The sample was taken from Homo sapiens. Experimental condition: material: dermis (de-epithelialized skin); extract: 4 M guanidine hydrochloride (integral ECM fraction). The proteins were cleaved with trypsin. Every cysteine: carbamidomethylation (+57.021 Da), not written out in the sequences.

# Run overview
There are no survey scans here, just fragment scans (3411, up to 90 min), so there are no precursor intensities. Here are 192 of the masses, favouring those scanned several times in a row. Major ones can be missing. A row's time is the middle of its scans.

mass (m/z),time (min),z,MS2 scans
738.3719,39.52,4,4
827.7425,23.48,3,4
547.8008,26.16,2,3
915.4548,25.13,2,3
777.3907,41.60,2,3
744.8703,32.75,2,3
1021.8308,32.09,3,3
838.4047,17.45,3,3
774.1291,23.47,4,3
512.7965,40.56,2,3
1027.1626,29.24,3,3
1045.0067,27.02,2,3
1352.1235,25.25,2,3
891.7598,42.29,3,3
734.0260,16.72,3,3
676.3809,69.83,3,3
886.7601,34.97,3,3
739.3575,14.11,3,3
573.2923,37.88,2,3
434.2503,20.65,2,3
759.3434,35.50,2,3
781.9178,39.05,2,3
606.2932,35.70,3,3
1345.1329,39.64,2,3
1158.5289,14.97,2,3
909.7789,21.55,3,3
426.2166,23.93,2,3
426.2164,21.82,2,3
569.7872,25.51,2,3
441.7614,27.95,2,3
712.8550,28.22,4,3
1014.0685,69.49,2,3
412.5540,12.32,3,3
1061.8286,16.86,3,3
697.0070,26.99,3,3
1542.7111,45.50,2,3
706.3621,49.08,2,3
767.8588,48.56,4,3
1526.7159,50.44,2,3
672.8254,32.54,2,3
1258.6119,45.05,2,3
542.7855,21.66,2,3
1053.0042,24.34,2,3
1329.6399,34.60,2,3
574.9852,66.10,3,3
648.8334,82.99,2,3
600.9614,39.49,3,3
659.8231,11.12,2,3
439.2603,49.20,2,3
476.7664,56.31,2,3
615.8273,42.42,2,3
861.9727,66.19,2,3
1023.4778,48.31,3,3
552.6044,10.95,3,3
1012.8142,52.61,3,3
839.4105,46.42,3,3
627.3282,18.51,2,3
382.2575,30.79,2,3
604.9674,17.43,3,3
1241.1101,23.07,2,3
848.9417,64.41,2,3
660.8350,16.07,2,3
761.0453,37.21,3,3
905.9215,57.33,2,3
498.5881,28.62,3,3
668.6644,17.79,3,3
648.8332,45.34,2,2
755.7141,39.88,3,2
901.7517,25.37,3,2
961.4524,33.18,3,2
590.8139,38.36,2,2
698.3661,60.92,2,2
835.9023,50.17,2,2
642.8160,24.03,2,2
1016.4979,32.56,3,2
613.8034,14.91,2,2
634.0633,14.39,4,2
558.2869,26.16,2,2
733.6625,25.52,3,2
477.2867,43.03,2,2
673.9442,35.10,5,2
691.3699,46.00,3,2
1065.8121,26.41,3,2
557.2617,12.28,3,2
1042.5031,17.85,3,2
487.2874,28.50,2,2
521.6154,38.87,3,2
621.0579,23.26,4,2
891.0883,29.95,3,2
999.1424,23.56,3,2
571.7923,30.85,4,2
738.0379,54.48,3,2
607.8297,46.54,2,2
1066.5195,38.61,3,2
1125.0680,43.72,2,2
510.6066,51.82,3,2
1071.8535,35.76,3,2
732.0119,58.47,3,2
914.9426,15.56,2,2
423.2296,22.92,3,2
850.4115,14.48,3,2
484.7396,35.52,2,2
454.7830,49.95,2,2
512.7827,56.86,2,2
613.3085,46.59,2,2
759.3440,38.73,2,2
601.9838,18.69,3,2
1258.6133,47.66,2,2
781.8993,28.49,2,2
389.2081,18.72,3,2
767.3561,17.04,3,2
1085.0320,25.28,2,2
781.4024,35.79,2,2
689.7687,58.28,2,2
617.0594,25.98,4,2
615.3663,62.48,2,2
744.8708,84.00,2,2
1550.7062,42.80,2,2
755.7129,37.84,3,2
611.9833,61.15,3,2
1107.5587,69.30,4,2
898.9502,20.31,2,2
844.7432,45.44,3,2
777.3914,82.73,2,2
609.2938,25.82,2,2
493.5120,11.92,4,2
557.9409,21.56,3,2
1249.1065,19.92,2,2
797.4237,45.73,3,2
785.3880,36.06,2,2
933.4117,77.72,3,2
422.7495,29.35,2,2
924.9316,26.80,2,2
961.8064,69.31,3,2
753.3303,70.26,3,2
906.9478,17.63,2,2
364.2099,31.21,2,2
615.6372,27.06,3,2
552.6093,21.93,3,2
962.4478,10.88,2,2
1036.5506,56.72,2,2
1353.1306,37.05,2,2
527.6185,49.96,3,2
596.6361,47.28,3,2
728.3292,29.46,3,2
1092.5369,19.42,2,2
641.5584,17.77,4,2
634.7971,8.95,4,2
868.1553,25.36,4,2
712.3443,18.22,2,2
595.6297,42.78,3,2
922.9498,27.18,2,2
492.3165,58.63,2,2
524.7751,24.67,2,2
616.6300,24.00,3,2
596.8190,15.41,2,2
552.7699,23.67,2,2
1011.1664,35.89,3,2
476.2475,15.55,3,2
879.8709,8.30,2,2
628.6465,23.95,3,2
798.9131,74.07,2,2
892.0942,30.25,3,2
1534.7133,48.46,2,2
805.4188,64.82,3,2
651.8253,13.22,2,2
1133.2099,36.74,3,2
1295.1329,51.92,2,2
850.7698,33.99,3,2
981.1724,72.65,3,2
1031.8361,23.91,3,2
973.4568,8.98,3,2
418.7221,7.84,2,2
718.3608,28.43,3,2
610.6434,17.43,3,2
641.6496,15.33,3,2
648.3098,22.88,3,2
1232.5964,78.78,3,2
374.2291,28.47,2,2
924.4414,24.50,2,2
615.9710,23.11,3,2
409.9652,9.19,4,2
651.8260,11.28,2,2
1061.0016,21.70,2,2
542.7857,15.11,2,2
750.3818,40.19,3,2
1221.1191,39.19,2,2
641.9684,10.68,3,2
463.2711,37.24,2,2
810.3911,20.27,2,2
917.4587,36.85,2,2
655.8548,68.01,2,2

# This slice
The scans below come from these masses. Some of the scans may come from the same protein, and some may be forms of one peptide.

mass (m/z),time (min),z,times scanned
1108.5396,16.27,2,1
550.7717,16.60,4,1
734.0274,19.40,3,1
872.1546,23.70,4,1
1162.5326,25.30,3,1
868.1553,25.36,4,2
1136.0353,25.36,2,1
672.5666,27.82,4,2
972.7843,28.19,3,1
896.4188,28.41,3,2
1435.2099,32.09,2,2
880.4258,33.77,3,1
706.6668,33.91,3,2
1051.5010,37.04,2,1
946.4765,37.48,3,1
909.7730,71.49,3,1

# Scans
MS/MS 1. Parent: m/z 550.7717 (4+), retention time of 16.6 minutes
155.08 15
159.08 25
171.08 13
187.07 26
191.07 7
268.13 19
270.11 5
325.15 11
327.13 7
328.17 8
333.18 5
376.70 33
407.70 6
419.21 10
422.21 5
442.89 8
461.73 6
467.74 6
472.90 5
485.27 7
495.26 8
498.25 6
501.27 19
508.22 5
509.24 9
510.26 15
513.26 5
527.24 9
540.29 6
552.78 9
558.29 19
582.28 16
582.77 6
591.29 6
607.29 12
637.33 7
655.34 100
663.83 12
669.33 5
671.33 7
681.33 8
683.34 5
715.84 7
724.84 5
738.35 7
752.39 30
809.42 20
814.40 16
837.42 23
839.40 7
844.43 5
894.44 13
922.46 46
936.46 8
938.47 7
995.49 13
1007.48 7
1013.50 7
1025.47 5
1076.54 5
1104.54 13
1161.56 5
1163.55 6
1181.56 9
Rank 1: GETGPAGRP[Oxidation]GEVGPP[Oxidation]GPPGPAGEK
Probability correct: 0.70
Alternatives: none close
Source protein: Collagen alpha-1(I) chain (COL1A1, P02452), if the peptide is right
Assigned peaks: 333.18: y3 | 501.27: y5 | 558.29: y6 | 655.34: y7 | 328.17: y7^2 | 752.39: y8 | 376.70: y8^2 | 809.42: y9 | 922.46: y10 | 510.26: y11^2 | 1076.54: y12 | 681.33: y15^2 | 844.43: y18^2 | 187.07: b2 | 839.40: b9 | 1025.47: b11 | 1181.56: b13 | 591.29: b13^2 | 724.84: b16^2 | 637.33: y7-H2O | 270.11: b3-H2O | 327.13: b4-H2O | 1163.55: b13-H2O | 582.28: b13-H2O^2 | 582.77: b13-NH3^2 | 715.84: b16-H2O^2 | 159.08: a2 | 155.08: internal-GP | 171.08: internal-P[Oxidation]G | 268.13: internal-GPP[Oxidation] | 325.15: internal-GPP[Oxidation]G | 509.24: internal-PGPAGE

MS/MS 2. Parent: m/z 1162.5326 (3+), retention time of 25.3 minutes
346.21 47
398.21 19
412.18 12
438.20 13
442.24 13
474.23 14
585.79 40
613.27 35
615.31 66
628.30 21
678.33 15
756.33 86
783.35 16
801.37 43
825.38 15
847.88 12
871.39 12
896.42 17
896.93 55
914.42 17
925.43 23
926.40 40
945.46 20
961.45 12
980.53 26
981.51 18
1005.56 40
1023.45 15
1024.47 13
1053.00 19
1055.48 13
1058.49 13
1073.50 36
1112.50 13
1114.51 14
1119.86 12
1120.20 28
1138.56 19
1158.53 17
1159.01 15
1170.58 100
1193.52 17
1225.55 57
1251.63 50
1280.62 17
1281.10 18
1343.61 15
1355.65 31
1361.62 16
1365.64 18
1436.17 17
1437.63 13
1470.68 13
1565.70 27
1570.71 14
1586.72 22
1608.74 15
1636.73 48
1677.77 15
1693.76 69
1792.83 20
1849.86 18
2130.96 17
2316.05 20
Rank 1: unknown

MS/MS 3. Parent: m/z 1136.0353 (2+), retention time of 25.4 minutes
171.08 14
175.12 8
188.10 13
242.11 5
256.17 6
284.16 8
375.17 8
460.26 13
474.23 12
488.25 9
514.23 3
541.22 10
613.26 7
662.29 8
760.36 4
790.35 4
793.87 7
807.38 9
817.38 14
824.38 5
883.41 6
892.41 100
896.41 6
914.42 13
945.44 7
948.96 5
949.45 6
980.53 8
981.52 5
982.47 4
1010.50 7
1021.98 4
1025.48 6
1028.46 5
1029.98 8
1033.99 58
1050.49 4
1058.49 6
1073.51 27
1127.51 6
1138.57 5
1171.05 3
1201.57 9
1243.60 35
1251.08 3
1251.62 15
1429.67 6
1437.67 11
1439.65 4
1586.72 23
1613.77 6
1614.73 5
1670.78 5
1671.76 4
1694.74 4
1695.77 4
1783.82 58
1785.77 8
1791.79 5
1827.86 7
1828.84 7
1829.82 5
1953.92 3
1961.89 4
Rank 1: GFP[Oxidation]GLP[Oxidation]GPSGEP[Oxidation]GKQGPSGASGER
Probability correct: 0.75
Alternatives: none close
Source protein: Collagen alpha-1(I) chain (COL1A1, P02452), if the peptide is right
Assigned peaks: 175.12: y1 | 760.36: y8 | 817.38: y9 | 945.44: y10 | 1243.60: y13 | 1429.67: y15 | 807.38: y17^2 | 1670.78: y18 | 1783.82: y19 | 892.41: y19^2 | 948.96: y20^2 | 1953.92: y21 | 1033.99: y22^2 | 375.17: b4 | 488.25: b5 | 883.41: y19-H2O^2 | 1025.48: y22-NH3^2 | 1437.67: b15-NH3 | 460.26: a5 | 1127.51: precursor-NH3^2 | 171.08: internal-P[Oxidation]G | 242.11: internal-GPS | 284.16: internal-P[Oxidation]GL | 541.22: internal-P[Oxidation]GPSGE

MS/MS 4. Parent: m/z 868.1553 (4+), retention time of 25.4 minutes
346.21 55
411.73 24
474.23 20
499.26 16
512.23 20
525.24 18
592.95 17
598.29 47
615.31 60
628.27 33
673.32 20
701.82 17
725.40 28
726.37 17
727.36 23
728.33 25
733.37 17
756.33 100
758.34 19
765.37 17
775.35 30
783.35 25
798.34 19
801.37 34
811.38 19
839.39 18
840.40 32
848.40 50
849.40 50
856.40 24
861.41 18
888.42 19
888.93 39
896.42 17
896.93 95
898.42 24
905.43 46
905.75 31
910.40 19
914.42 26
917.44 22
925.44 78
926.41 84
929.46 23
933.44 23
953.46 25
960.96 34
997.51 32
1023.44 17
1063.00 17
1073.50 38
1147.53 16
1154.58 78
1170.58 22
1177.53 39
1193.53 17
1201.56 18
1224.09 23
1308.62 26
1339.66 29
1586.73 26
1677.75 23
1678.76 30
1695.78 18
Rank 1: GAP[Oxidation]GDRGEP[Oxidation]GPPGPAGFAGPP[Oxidation]GADGQPGAKGEPGDAGAK
Probability correct: 0.30
Alternatives: none close
Source protein: Collagen alpha-1(I) chain (COL1A1, P02452), if the peptide is right
Assigned peaks: 346.21: y4 | 615.31: y7 | 801.37: y9 | 929.46: y10 | 1154.58: y13 | 1339.66: y15 | 1695.78: y19 | 848.40: y19^2 | 896.93: y20^2 | 598.29: y20^3 | 925.44: y21^2 | 960.96: y22^2 | 1063.00: y24^2 | 1224.09: y28^2 | 905.43: y31^3 | 756.33: b8 | 926.41: b10 | 1023.44: b11 | 512.23: b11^2 | 1177.53: b13 | 673.32: b15^2 | 701.82: b16^2 | 775.35: b17^2 | 1677.75: b19 | 839.39: b19^2 | 1678.76: y19-NH3 | 888.42: y20-NH3^2 | 728.33: a8 | 628.27: internal-P[Oxidation]GDRGE | 888.93: y20-NH3^2 13C

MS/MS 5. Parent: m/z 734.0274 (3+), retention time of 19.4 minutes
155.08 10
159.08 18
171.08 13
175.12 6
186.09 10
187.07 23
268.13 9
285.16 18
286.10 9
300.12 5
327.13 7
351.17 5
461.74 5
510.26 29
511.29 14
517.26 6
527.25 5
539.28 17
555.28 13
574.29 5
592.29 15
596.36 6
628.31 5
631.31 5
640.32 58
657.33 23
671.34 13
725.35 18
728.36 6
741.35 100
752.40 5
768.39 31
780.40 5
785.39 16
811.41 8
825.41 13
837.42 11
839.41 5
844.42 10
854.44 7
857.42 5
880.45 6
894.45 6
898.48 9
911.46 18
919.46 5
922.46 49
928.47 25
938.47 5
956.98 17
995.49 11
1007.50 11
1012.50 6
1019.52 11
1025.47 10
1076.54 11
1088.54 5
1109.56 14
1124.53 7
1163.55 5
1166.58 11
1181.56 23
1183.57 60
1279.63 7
Rank 1: GETGPAGRP[Oxidation]GEVGPPGPPGP[Oxidation]AGEK
Probability correct: 0.60
Alternatives: GETGPAGRP[Oxidation]GEVGPPGPP[Oxidation]GPAGEK, probability 0.10
Source protein: Collagen alpha-1(I) chain (COL1A1, P02452), if the peptide is right
Assigned peaks, taking the likeliest candidate: 517.26: y5 | 574.29: y6 | 671.34: y7 | 768.39: y8 | 825.41: y9 | 922.46: y10 | 461.74: y10^2 | 1019.52: y11 | 510.26: y11^2 | 1076.54: y12 | 844.42: y18^2 | 928.47: y20^2 | 956.98: y21^2 | 1007.50: y22^2 | 187.07: b2 | 839.41: b9 | 1025.47: b11 | 1124.53: b12 | 1181.56: b13 | 919.46: y20-H2O^2 | 327.13: b4-H2O | 1163.55: b13-H2O | 159.08: a2 | 811.41: a9 | 728.36: precursor-NH3^3 | 268.13: internal-PGP[Oxidation] | 300.12: internal-P[Oxidation]GE

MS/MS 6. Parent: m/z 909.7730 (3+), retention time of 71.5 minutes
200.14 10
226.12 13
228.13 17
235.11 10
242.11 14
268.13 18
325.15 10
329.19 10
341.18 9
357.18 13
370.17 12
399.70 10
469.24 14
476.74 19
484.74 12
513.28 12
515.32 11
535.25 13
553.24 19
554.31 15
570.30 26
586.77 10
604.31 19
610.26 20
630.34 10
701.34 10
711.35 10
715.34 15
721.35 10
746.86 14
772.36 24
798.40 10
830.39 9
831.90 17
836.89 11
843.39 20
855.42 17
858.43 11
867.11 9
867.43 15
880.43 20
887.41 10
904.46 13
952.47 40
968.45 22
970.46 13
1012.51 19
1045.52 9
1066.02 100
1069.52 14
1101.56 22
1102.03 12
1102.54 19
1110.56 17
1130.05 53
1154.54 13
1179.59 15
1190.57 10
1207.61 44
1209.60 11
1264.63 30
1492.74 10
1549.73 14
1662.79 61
Rank 1: QGPSGASGERGPPGPMGPPGLAGPP[Oxidation]GESGR
Probability correct: 0.35
Alternatives: none close
Source protein: Collagen alpha-1(I) chain (COL1A1, P02452), if the peptide is right
Assigned peaks: 715.34: y7 | 772.36: y8 | 843.39: y9 | 1110.56: y12 | 1207.61: y13 | 604.31: y13^2 | 1264.63: y14 | 1492.74: y16 | 746.86: y16^2 | 1549.73: y17 | 370.17: b4 | 1190.57: y13-NH3 | 970.46: y21-NH3^2 | 226.12: internal-AGP | 242.11: internal-GPS | 268.13: internal-GPP[Oxidation] | 325.15: internal-GPP[Oxidation]G

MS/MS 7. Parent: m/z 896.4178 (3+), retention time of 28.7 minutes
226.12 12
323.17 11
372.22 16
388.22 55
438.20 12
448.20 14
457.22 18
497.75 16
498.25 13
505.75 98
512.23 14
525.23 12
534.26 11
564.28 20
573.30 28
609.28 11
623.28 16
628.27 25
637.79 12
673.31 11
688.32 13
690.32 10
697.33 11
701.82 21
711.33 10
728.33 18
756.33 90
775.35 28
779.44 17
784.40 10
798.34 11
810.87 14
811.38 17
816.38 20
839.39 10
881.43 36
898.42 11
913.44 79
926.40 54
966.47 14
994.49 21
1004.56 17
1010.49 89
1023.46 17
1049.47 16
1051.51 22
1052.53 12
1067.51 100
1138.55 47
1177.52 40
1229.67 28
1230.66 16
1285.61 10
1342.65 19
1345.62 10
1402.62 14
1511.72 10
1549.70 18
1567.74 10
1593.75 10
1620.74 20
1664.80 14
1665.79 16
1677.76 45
Rank 1: GAP[Oxidation]GDRGEP[Oxidation]GPPGPAGFAGPPGADGQP[Oxidation]GAK
Probability correct: 0.55
Alternatives: none close
Source protein: Collagen alpha-1(I) chain (COL1A1, P02452), if the peptide is right
Assigned peaks: 388.22: y4 | 573.30: y6 | 688.32: y7 | 816.38: y9 | 913.44: y10 | 457.22: y10^2 | 1010.49: y11 | 505.75: y11^2 | 1067.51: y12 | 534.26: y12^2 | 1138.55: y13 | 1285.61: y14 | 1342.65: y15 | 1567.74: y18 | 1664.80: y19 | 881.43: y20^2 | 966.47: y22^2 | 756.33: b8 | 926.40: b10 | 1023.46: b11 | 512.23: b11^2 | 1177.52: b13 | 637.79: b14^2 | 1345.62: b15 | 673.31: b15^2 | 1402.62: b16 | 701.82: b16^2 | 1549.70: b17 | 775.35: b17^2 | 1620.74: b18 | 810.87: b18^2 | 1677.76: b19 | 839.39: b19^2 | 1049.47: b24-NH3^2 | 728.33: a8 | 226.12: internal-GPA | 323.17: internal-PGPA | 438.20: internal-PPGAD | 628.27: internal-P[Oxidation]GDRGE

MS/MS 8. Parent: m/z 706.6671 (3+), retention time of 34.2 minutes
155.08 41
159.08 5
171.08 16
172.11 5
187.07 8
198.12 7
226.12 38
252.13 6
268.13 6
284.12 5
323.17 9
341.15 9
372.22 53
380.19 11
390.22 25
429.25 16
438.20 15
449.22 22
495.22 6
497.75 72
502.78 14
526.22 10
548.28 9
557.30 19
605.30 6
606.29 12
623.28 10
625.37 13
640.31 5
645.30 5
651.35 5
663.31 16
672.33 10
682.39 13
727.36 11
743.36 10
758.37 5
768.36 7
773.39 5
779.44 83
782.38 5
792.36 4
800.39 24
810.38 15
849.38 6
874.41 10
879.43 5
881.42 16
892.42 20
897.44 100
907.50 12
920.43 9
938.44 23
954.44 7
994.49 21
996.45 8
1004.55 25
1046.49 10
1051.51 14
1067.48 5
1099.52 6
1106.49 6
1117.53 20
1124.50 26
Rank 1: GEPGPP[Oxidation]GP[Oxidation]AGFAGPPGADGQPGAK
Probability correct: 0.30
Alternatives: GEPGP[Oxidation]P[Oxidation]GPAGFAGPPGADGQPGAK, probability 0.10; GEP[Oxidation]GPP[Oxidation]GPAGFAGPPGADGQPGAK, probability 0.10
Source protein: Collagen alpha-1(I) chain (COL1A1, P02452), if the peptide is right
Assigned peaks, taking the likeliest candidate: 372.22: y4 | 557.30: y6 | 672.33: y7 | 743.36: y8 | 800.39: y9 | 897.44: y10 | 449.22: y10^2 | 994.49: y11 | 497.75: y11^2 | 1051.51: y12 | 187.07: b2 | 284.12: b3 | 341.15: b4 | 438.20: b5 | 849.38: b10 | 1067.48: b12 | 1124.50: b13 | 782.38: y9-H2O | 879.43: y10-H2O | 1106.49: b13-H2O | 159.08: a2 | 155.08: internal-PG | 171.08: internal-P[Oxidation]G | 198.12: internal-QP-CO | 226.12: internal-QP | 252.13: internal-PGP | 268.13: internal-GPP[Oxidation] | 323.17: internal-AGPP | 495.22: internal-PPGADG | 526.22: internal-PGADGQ

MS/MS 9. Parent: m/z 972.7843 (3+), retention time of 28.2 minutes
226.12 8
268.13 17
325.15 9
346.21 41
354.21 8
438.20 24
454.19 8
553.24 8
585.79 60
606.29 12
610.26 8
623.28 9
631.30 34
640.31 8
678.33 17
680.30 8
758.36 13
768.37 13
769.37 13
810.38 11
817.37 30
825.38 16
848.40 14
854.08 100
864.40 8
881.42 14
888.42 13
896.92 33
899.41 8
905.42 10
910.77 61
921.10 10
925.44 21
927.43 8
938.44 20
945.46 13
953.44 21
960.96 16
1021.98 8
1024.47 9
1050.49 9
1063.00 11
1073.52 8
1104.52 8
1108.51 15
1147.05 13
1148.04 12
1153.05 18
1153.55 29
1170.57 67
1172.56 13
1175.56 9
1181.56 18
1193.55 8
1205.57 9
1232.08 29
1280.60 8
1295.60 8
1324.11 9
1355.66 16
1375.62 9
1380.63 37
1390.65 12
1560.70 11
Rank 1: GEP[Oxidation]GPP[Oxidation]GPAGFAGPPGADGQPGAKGEP[Oxidation]GDAGAK
Probability correct: 0.70
Alternatives: none close
Source protein: Collagen alpha-1(I) chain (COL1A1, P02452), if the peptide is right
Assigned peaks: 346.21: y4 | 631.30: y7 | 817.37: y9 | 945.46: y10 | 1073.52: y12 | 1170.57: y13 | 585.79: y13^2 | 1355.66: y15 | 678.33: y15^2 | 848.40: y19^2 | 896.92: y20^2 | 925.44: y21^2 | 960.96: y22^2 | 1063.00: y24^2 | 1147.05: y26^2 | 1175.56: y27^2 | 1232.08: y28^2 | 1280.60: y29^2 | 910.77: y31^3 | 454.19: b5 | 1375.62: b16 | 1050.49: b24^2 | 1153.55: y13-NH3 | 888.42: y20-NH3^2 | 226.12: internal-QP | 268.13: internal-P[Oxidation]GP | 325.15: internal-GPP[Oxidation]G | 354.21: internal-PGAK | 438.20: internal-P[Oxidation]GPP[Oxidation]G

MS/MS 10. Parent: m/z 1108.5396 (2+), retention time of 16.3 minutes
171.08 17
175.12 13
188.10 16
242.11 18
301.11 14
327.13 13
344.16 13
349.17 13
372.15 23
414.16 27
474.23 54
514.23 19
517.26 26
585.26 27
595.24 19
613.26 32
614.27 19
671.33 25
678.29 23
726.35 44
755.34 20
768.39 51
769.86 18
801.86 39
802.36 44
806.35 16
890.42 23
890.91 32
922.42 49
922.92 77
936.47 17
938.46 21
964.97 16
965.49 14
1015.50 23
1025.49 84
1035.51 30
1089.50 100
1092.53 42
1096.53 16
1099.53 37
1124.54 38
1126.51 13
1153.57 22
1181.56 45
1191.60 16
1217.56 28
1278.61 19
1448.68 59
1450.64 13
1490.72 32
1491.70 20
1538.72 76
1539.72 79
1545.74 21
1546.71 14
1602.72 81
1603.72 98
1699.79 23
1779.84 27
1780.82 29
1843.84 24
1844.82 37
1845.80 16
Rank 1: GETGPAGRP[Oxidation]GEVGPP[Oxidation]GPPGP[Oxidation]AGEK
Probability correct: 0.35
Alternatives: none close
Source protein: Collagen alpha-1(I) chain (COL1A1, P02452), if the peptide is right
Assigned peaks: 517.26: y5 | 671.33: y7 | 768.39: y8 | 938.46: y10 | 1035.51: y11 | 1092.53: y12 | 1191.60: y13 | 1490.72: y16 | 936.47: y20^2 | 964.97: y21^2 | 1015.50: y22^2 | 726.35: b8 | 1124.54: b12 | 1181.56: b13 | 1278.61: b14 | 1448.68: b16 | 1545.74: b17 | 1699.79: b19 | 327.13: b4-H2O | 1096.53: a12 | 1153.57: a13 | 1099.53: precursor-H2O^2 | 242.11: internal-GP[Oxidation]A

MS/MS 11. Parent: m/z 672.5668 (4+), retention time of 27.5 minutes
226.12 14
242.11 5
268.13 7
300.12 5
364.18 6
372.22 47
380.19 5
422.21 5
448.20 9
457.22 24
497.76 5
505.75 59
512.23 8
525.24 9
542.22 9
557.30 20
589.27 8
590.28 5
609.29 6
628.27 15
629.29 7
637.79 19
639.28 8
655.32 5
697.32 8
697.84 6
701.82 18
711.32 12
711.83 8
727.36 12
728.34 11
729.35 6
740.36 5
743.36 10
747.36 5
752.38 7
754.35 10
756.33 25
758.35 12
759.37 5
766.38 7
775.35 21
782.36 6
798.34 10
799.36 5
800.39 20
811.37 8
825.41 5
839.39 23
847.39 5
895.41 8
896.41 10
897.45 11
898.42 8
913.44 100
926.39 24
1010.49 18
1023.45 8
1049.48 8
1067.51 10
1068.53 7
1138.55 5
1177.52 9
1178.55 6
Rank 1: GAP[Oxidation]GDRGEP[Oxidation]GPPGPAGFAGPP[Oxidation]GADGQPGAK
Probability correct: 0.65
Alternatives: none close
Source protein: Collagen alpha-1(I) chain (COL1A1, P02452), if the peptide is right
Assigned peaks: 372.22: y4 | 557.30: y6 | 743.36: y8 | 800.39: y9 | 913.44: y10 | 457.22: y10^2 | 1010.49: y11 | 505.75: y11^2 | 1067.51: y12 | 1138.55: y13 | 242.11: b3 | 756.33: b8 | 926.39: b10 | 1023.45: b11 | 512.23: b11^2 | 1177.52: b13 | 589.27: b13^2 | 637.79: b14^2 | 701.82: b16^2 | 775.35: b17^2 | 839.39: b19^2 | 896.41: y10-NH3 | 747.36: y17-NH3^2 | 226.12: internal-QP | 268.13: internal-P[Oxidation]GP | 300.12: internal-GEP[Oxidation] | 380.19: internal-PGPAG | 542.22: internal-P[Oxidation]GADGQ | 628.27: internal-P[Oxidation]GDRGE

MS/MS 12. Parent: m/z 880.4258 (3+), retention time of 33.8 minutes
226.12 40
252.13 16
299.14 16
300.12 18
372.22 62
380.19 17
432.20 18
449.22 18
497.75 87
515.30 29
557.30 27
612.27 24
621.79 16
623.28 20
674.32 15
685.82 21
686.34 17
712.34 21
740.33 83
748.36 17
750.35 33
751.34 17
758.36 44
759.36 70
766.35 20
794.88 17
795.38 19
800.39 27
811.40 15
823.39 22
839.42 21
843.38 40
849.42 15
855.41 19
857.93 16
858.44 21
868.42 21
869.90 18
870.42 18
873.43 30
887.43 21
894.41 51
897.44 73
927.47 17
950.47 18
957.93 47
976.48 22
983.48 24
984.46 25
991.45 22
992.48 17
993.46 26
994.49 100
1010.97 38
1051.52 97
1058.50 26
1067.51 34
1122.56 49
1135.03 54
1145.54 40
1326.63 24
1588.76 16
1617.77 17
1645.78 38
Rank 1: GAPGDRGEPGPPGPAGFAGPPGADGQPGAK
Probability correct: 0.99
Alternatives: none close
Source protein: Collagen alpha-1(I) chain (COL1A1, P02452)
Assigned peaks: 372.22: y4 | 557.30: y6 | 800.39: y9 | 897.44: y10 | 449.22: y10^2 | 994.49: y11 | 497.75: y11^2 | 1051.52: y12 | 1122.56: y13 | 1326.63: y15 | 873.43: y20^2 | 950.47: y22^2 | 226.12: b3 | 740.33: b8 | 894.41: b10 | 991.45: b11 | 1145.54: b13 | 621.79: b14^2 | 685.82: b16^2 | 759.36: b17^2 | 1588.76: b18 | 794.88: b18^2 | 1645.78: b19 | 823.39: b19^2 | 984.46: b23^2 | 976.48: y11-H2O | 750.35: b17-H2O^2 | 712.34: a8 | 1617.77: a19 | 252.13: internal-PGP | 380.19: internal-PGPAG | 612.27: internal-PGDRGE | 795.38: b18^2 13C

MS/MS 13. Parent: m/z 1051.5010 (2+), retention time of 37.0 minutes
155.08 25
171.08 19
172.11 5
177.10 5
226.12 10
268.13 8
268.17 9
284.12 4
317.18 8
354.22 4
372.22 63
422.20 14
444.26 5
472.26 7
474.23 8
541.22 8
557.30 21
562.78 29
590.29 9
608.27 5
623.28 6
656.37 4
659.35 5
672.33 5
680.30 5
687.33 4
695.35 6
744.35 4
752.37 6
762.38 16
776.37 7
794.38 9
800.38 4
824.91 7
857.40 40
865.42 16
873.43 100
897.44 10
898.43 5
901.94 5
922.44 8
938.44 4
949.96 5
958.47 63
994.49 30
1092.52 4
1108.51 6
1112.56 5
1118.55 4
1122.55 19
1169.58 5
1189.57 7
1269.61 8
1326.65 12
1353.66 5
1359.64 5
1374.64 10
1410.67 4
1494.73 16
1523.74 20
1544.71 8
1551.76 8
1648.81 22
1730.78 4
Compared with scan 12, this peptide measures about 537.27 Da lighter. Shared peaks include scan 12's y4, y6, y9, y10, y11, y13, y15 and y20^2. Moved by the same mass: scan 12's b13 to 608.27 (b7 here), b19 to 1108.51 (b13 here).
Rank 1: GEP[Oxidation]GPPGPAGFAGPPGADGQPGAK
Probability correct: 0.70
Alternatives: none close
Source protein: Collagen alpha-1(I) chain (COL1A1, P02452), if the peptide is right
Assigned peaks: 372.22: y4 | 557.30: y6 | 672.33: y7 | 800.38: y9 | 897.44: y10 | 994.49: y11 | 1122.55: y13 | 1326.65: y15 | 1494.73: y17 | 1551.76: y18 | 1648.81: y19 | 824.91: y19^2 | 873.43: y20^2 | 901.94: y21^2 | 958.47: y22^2 | 608.27: b7 | 1108.51: b13 | 1359.64: b16 | 1730.78: b20 | 949.96: y22-NH3^2 | 155.08: internal-GP | 171.08: internal-P[Oxidation]G | 226.12: internal-QP | 268.13: internal-P[Oxidation]GP | 422.20: internal-P[Oxidation]GPPG

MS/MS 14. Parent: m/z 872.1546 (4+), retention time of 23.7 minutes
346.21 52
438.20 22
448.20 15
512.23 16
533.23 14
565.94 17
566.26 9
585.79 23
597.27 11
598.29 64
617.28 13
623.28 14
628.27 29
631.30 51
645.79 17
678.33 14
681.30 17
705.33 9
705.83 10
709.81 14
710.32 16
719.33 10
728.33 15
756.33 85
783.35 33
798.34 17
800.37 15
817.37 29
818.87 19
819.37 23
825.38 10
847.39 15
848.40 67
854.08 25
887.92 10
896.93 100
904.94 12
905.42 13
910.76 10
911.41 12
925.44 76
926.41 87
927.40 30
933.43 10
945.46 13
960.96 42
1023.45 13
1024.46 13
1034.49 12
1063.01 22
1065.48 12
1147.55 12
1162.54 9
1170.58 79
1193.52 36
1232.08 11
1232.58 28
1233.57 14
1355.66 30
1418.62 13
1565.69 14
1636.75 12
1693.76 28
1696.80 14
Rank 1: GAP[Oxidation]GDRGEP[Oxidation]GPP[Oxidation]GPAGFAGPPGADGQPGAKGEP[Oxidation]GDAGAK
Probability correct: 0.35
Alternatives: none close
Source protein: Collagen alpha-1(I) chain (COL1A1, P02452), if the peptide is right
Assigned peaks: 346.21: y4 | 631.30: y7 | 817.37: y9 | 945.46: y10 | 1170.58: y13 | 585.79: y13^2 | 1355.66: y15 | 678.33: y15^2 | 848.40: y19^2 | 565.94: y19^3 | 896.93: y20^2 | 598.29: y20^3 | 925.44: y21^2 | 960.96: y22^2 | 1034.49: y23^2 | 1063.01: y24^2 | 1232.08: y28^2 | 854.08: y29^3 | 910.76: y31^3 | 756.33: b8 | 1023.45: b11 | 512.23: b11^2 | 1193.52: b13 | 597.27: b13^2 | 645.79: b14^2 | 681.30: b15^2 | 1418.62: b16 | 709.81: b16^2 | 1565.69: b17 | 783.35: b17^2 | 1636.75: b18 | 818.87: b18^2 | 1693.76: b19 | 847.39: b19^2 | 887.92: y20-H2O^2 | 728.33: a8 | 1162.54: precursor^3 | 438.20: internal-P[Oxidation]GPP[Oxidation]G | 628.27: internal-P[Oxidation]GDRGE | 710.32: b16^2 13C | 819.37: b18^2 13C | 1024.46: b11 13C | 1232.58: y28^2 13C

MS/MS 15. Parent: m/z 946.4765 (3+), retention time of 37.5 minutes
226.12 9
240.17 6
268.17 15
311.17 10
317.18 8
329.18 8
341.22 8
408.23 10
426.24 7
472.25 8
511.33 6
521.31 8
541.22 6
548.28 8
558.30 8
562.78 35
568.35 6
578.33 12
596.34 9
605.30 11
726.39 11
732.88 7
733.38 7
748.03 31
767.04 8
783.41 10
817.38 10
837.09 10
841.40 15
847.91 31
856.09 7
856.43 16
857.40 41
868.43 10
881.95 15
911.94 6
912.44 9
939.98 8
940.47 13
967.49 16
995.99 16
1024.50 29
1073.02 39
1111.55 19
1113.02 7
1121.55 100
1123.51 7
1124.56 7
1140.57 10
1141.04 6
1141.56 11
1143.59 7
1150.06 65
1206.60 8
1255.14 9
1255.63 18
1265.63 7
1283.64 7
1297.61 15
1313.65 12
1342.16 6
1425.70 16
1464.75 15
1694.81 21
Rank 1: GLTGPIGPPGPAGAPGDKGESGPSGPAGPTGAR
Probability correct: 0.99
Alternatives: none close
Source protein: Collagen alpha-1(I) chain (COL1A1, P02452)
Assigned peaks: 558.30: y6 | 726.39: y8 | 783.41: y9 | 967.49: y11 | 1024.50: y12 | 1111.55: y13 | 1297.61: y15 | 1425.70: y16 | 1694.81: y19 | 847.91: y19^2 | 911.94: y21^2 | 995.99: y23^2 | 1073.02: y25^2 | 1121.55: y26^2 | 1150.06: y27^2 | 1206.60: y28^2 | 1255.14: y29^2 | 1283.64: y30^2 | 856.09: y30^3 | 329.18: b4 | 426.24: b5 | 596.34: b7 | 1140.57: b27^2 | 1113.02: y26-NH3^2 | 1141.04: y27-H2O^2 | 1141.56: y27-NH3^2 | 311.17: b4-H2O | 408.23: b5-H2O | 521.31: b6-H2O | 578.33: b7-H2O | 940.47: precursor-H2O^3 | 226.12: internal-GPA | 268.17: internal-GPI | 856.43: y30^3 13C | 912.44: y21^2 13C | 1255.63: y29^2 13C

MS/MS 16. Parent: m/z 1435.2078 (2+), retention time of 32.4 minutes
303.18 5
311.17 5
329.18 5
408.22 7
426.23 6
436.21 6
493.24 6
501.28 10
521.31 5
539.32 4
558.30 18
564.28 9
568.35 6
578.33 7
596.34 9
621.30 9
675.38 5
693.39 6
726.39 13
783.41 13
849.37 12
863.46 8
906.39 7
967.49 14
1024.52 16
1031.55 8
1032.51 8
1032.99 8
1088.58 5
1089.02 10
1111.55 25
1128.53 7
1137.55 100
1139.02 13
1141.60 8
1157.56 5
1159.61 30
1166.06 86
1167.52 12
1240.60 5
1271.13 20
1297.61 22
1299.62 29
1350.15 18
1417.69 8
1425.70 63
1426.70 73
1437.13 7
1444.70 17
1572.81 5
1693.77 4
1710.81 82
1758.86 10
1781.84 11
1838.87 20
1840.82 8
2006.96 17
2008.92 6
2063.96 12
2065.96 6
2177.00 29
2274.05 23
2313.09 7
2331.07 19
Compared with scan 15, the neutral mass is about 31.99 Da heavier. Shared peaks include that scan's y6, y8, y9, y11, y12, y13, y15 and y16. Shifted by that mass, divided by the ion's charge: scan 15's y25^2 to 1089.02, y26^2 to 1137.55, y27^2 to 1166.06, y29^2 to 1271.13, y30^2 to 1299.62.
Rank 1: GLTGPIGPP[Oxidation]GPAGAP[Oxidation]GDKGESGPSGPAGPTGAR
Probability correct: 0.75
Alternatives: none close
Source protein: Collagen alpha-1(I) chain (COL1A1, P02452), if the peptide is right
Assigned peaks: 303.18: y3 | 501.28: y5 | 558.30: y6 | 726.39: y8 | 783.41: y9 | 967.49: y11 | 1024.52: y12 | 1111.55: y13 | 1240.60: y14 | 1297.61: y15 | 1425.70: y16 | 1710.81: y19 | 1781.84: y20 | 1838.87: y21 | 2006.96: y23 | 2063.96: y24 | 1032.51: y24^2 | 2177.00: y25 | 1089.02: y25^2 | 2274.05: y26 | 1137.55: y26^2 | 2331.07: y27 | 1166.06: y27^2 | 1271.13: y29^2 | 1299.62: y30^2 | 1350.15: y31^2 | 329.18: b4 | 426.23: b5 | 539.32: b6 | 596.34: b7 | 693.39: b8 | 863.46: b10 | 1031.55: b12 | 1088.58: b13 | 1159.61: b14 | 1444.70: b17 | 1572.81: b18 | 1758.86: b20 | 1693.77: y19-NH3 | 1128.53: y26-H2O^2 | 2313.09: y27-H2O | 1157.56: y27-NH3^2 | 311.17: b4-H2O | 408.22: b5-H2O | 521.31: b6-H2O | 578.33: b7-H2O | 675.38: b8-H2O | 1141.60: b14-H2O | 568.35: a7 | 1426.70: precursor-NH3^2 | 493.24: internal-PP[Oxidation]GPAG

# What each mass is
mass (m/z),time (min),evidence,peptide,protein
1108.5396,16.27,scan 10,GETGPAGRP[Oxidation]GEVGPP[Oxidation]GPPGP[Oxidation]AGEK (only a guess),"COL1A1, if the peptide is right"
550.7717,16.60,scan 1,GETGPAGRP[Oxidation]GEVGPP[Oxidation]GPPGPAGEK (uncertain),"COL1A1, if the peptide is right"
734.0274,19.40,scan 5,GETGPAGRP[Oxidation]GEVGPPGPPGP[Oxidation]AGEK (uncertain),"COL1A1, if the peptide is right"
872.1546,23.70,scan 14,GAP[Oxidation]GDRGEP[Oxidation]GPP[Oxidation]GPAGFAGPPGADGQPGAKGEP[Oxidation]GDAGAK (only a guess),"COL1A1, if the peptide is right"
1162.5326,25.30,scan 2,unlabelled,-
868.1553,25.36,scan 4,GAP[Oxidation]GDRGEP[Oxidation]GPPGPAGFAGPP[Oxidation]GADGQPGAKGEPGDAGAK (only a guess),"COL1A1, if the peptide is right"
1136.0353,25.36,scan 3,GFP[Oxidation]GLP[Oxidation]GPSGEP[Oxidation]GKQGPSGASGER (uncertain),"COL1A1, if the peptide is right"
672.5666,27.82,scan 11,GAP[Oxidation]GDRGEP[Oxidation]GPPGPAGFAGPP[Oxidation]GADGQPGAK (uncertain),"COL1A1, if the peptide is right"
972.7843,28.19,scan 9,GEP[Oxidation]GPP[Oxidation]GPAGFAGPPGADGQPGAKGEP[Oxidation]GDAGAK (uncertain),"COL1A1, if the peptide is right"
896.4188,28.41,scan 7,GAP[Oxidation]GDRGEP[Oxidation]GPPGPAGFAGPPGADGQP[Oxidation]GAK (uncertain),"COL1A1, if the peptide is right"
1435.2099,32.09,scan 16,GLTGPIGPP[Oxidation]GPAGAP[Oxidation]GDKGESGPSGPAGPTGAR (uncertain),"COL1A1, if the peptide is right"
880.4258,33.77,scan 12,GAPGDRGEPGPPGPAGFAGPPGADGQPGAK,COL1A1
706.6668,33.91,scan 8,GEPGPP[Oxidation]GP[Oxidation]AGFAGPPGADGQPGAK (only a guess),"COL1A1, if the peptide is right"
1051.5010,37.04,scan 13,GEP[Oxidation]GPPGPAGFAGPPGADGQPGAK (uncertain),"COL1A1, if the peptide is right"
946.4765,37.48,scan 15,GLTGPIGPPGPAGAPGDKGESGPSGPAGPTGAR,COL1A1
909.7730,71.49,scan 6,QGPSGASGERGPPGPMGPPGLAGPP[Oxidation]GESGR (only a guess),"COL1A1, if the peptide is right"

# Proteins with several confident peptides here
- Scans 12 and 15: 2 peptides of Collagen alpha-1(I) chain (COL1A1, P02452). These scans cover residues 764-826 of its 1464 residues. Scans 1, 3, 4, 5, 6, 7, 8, 9, 10, 11, 13, 14 and 16 may belong here too.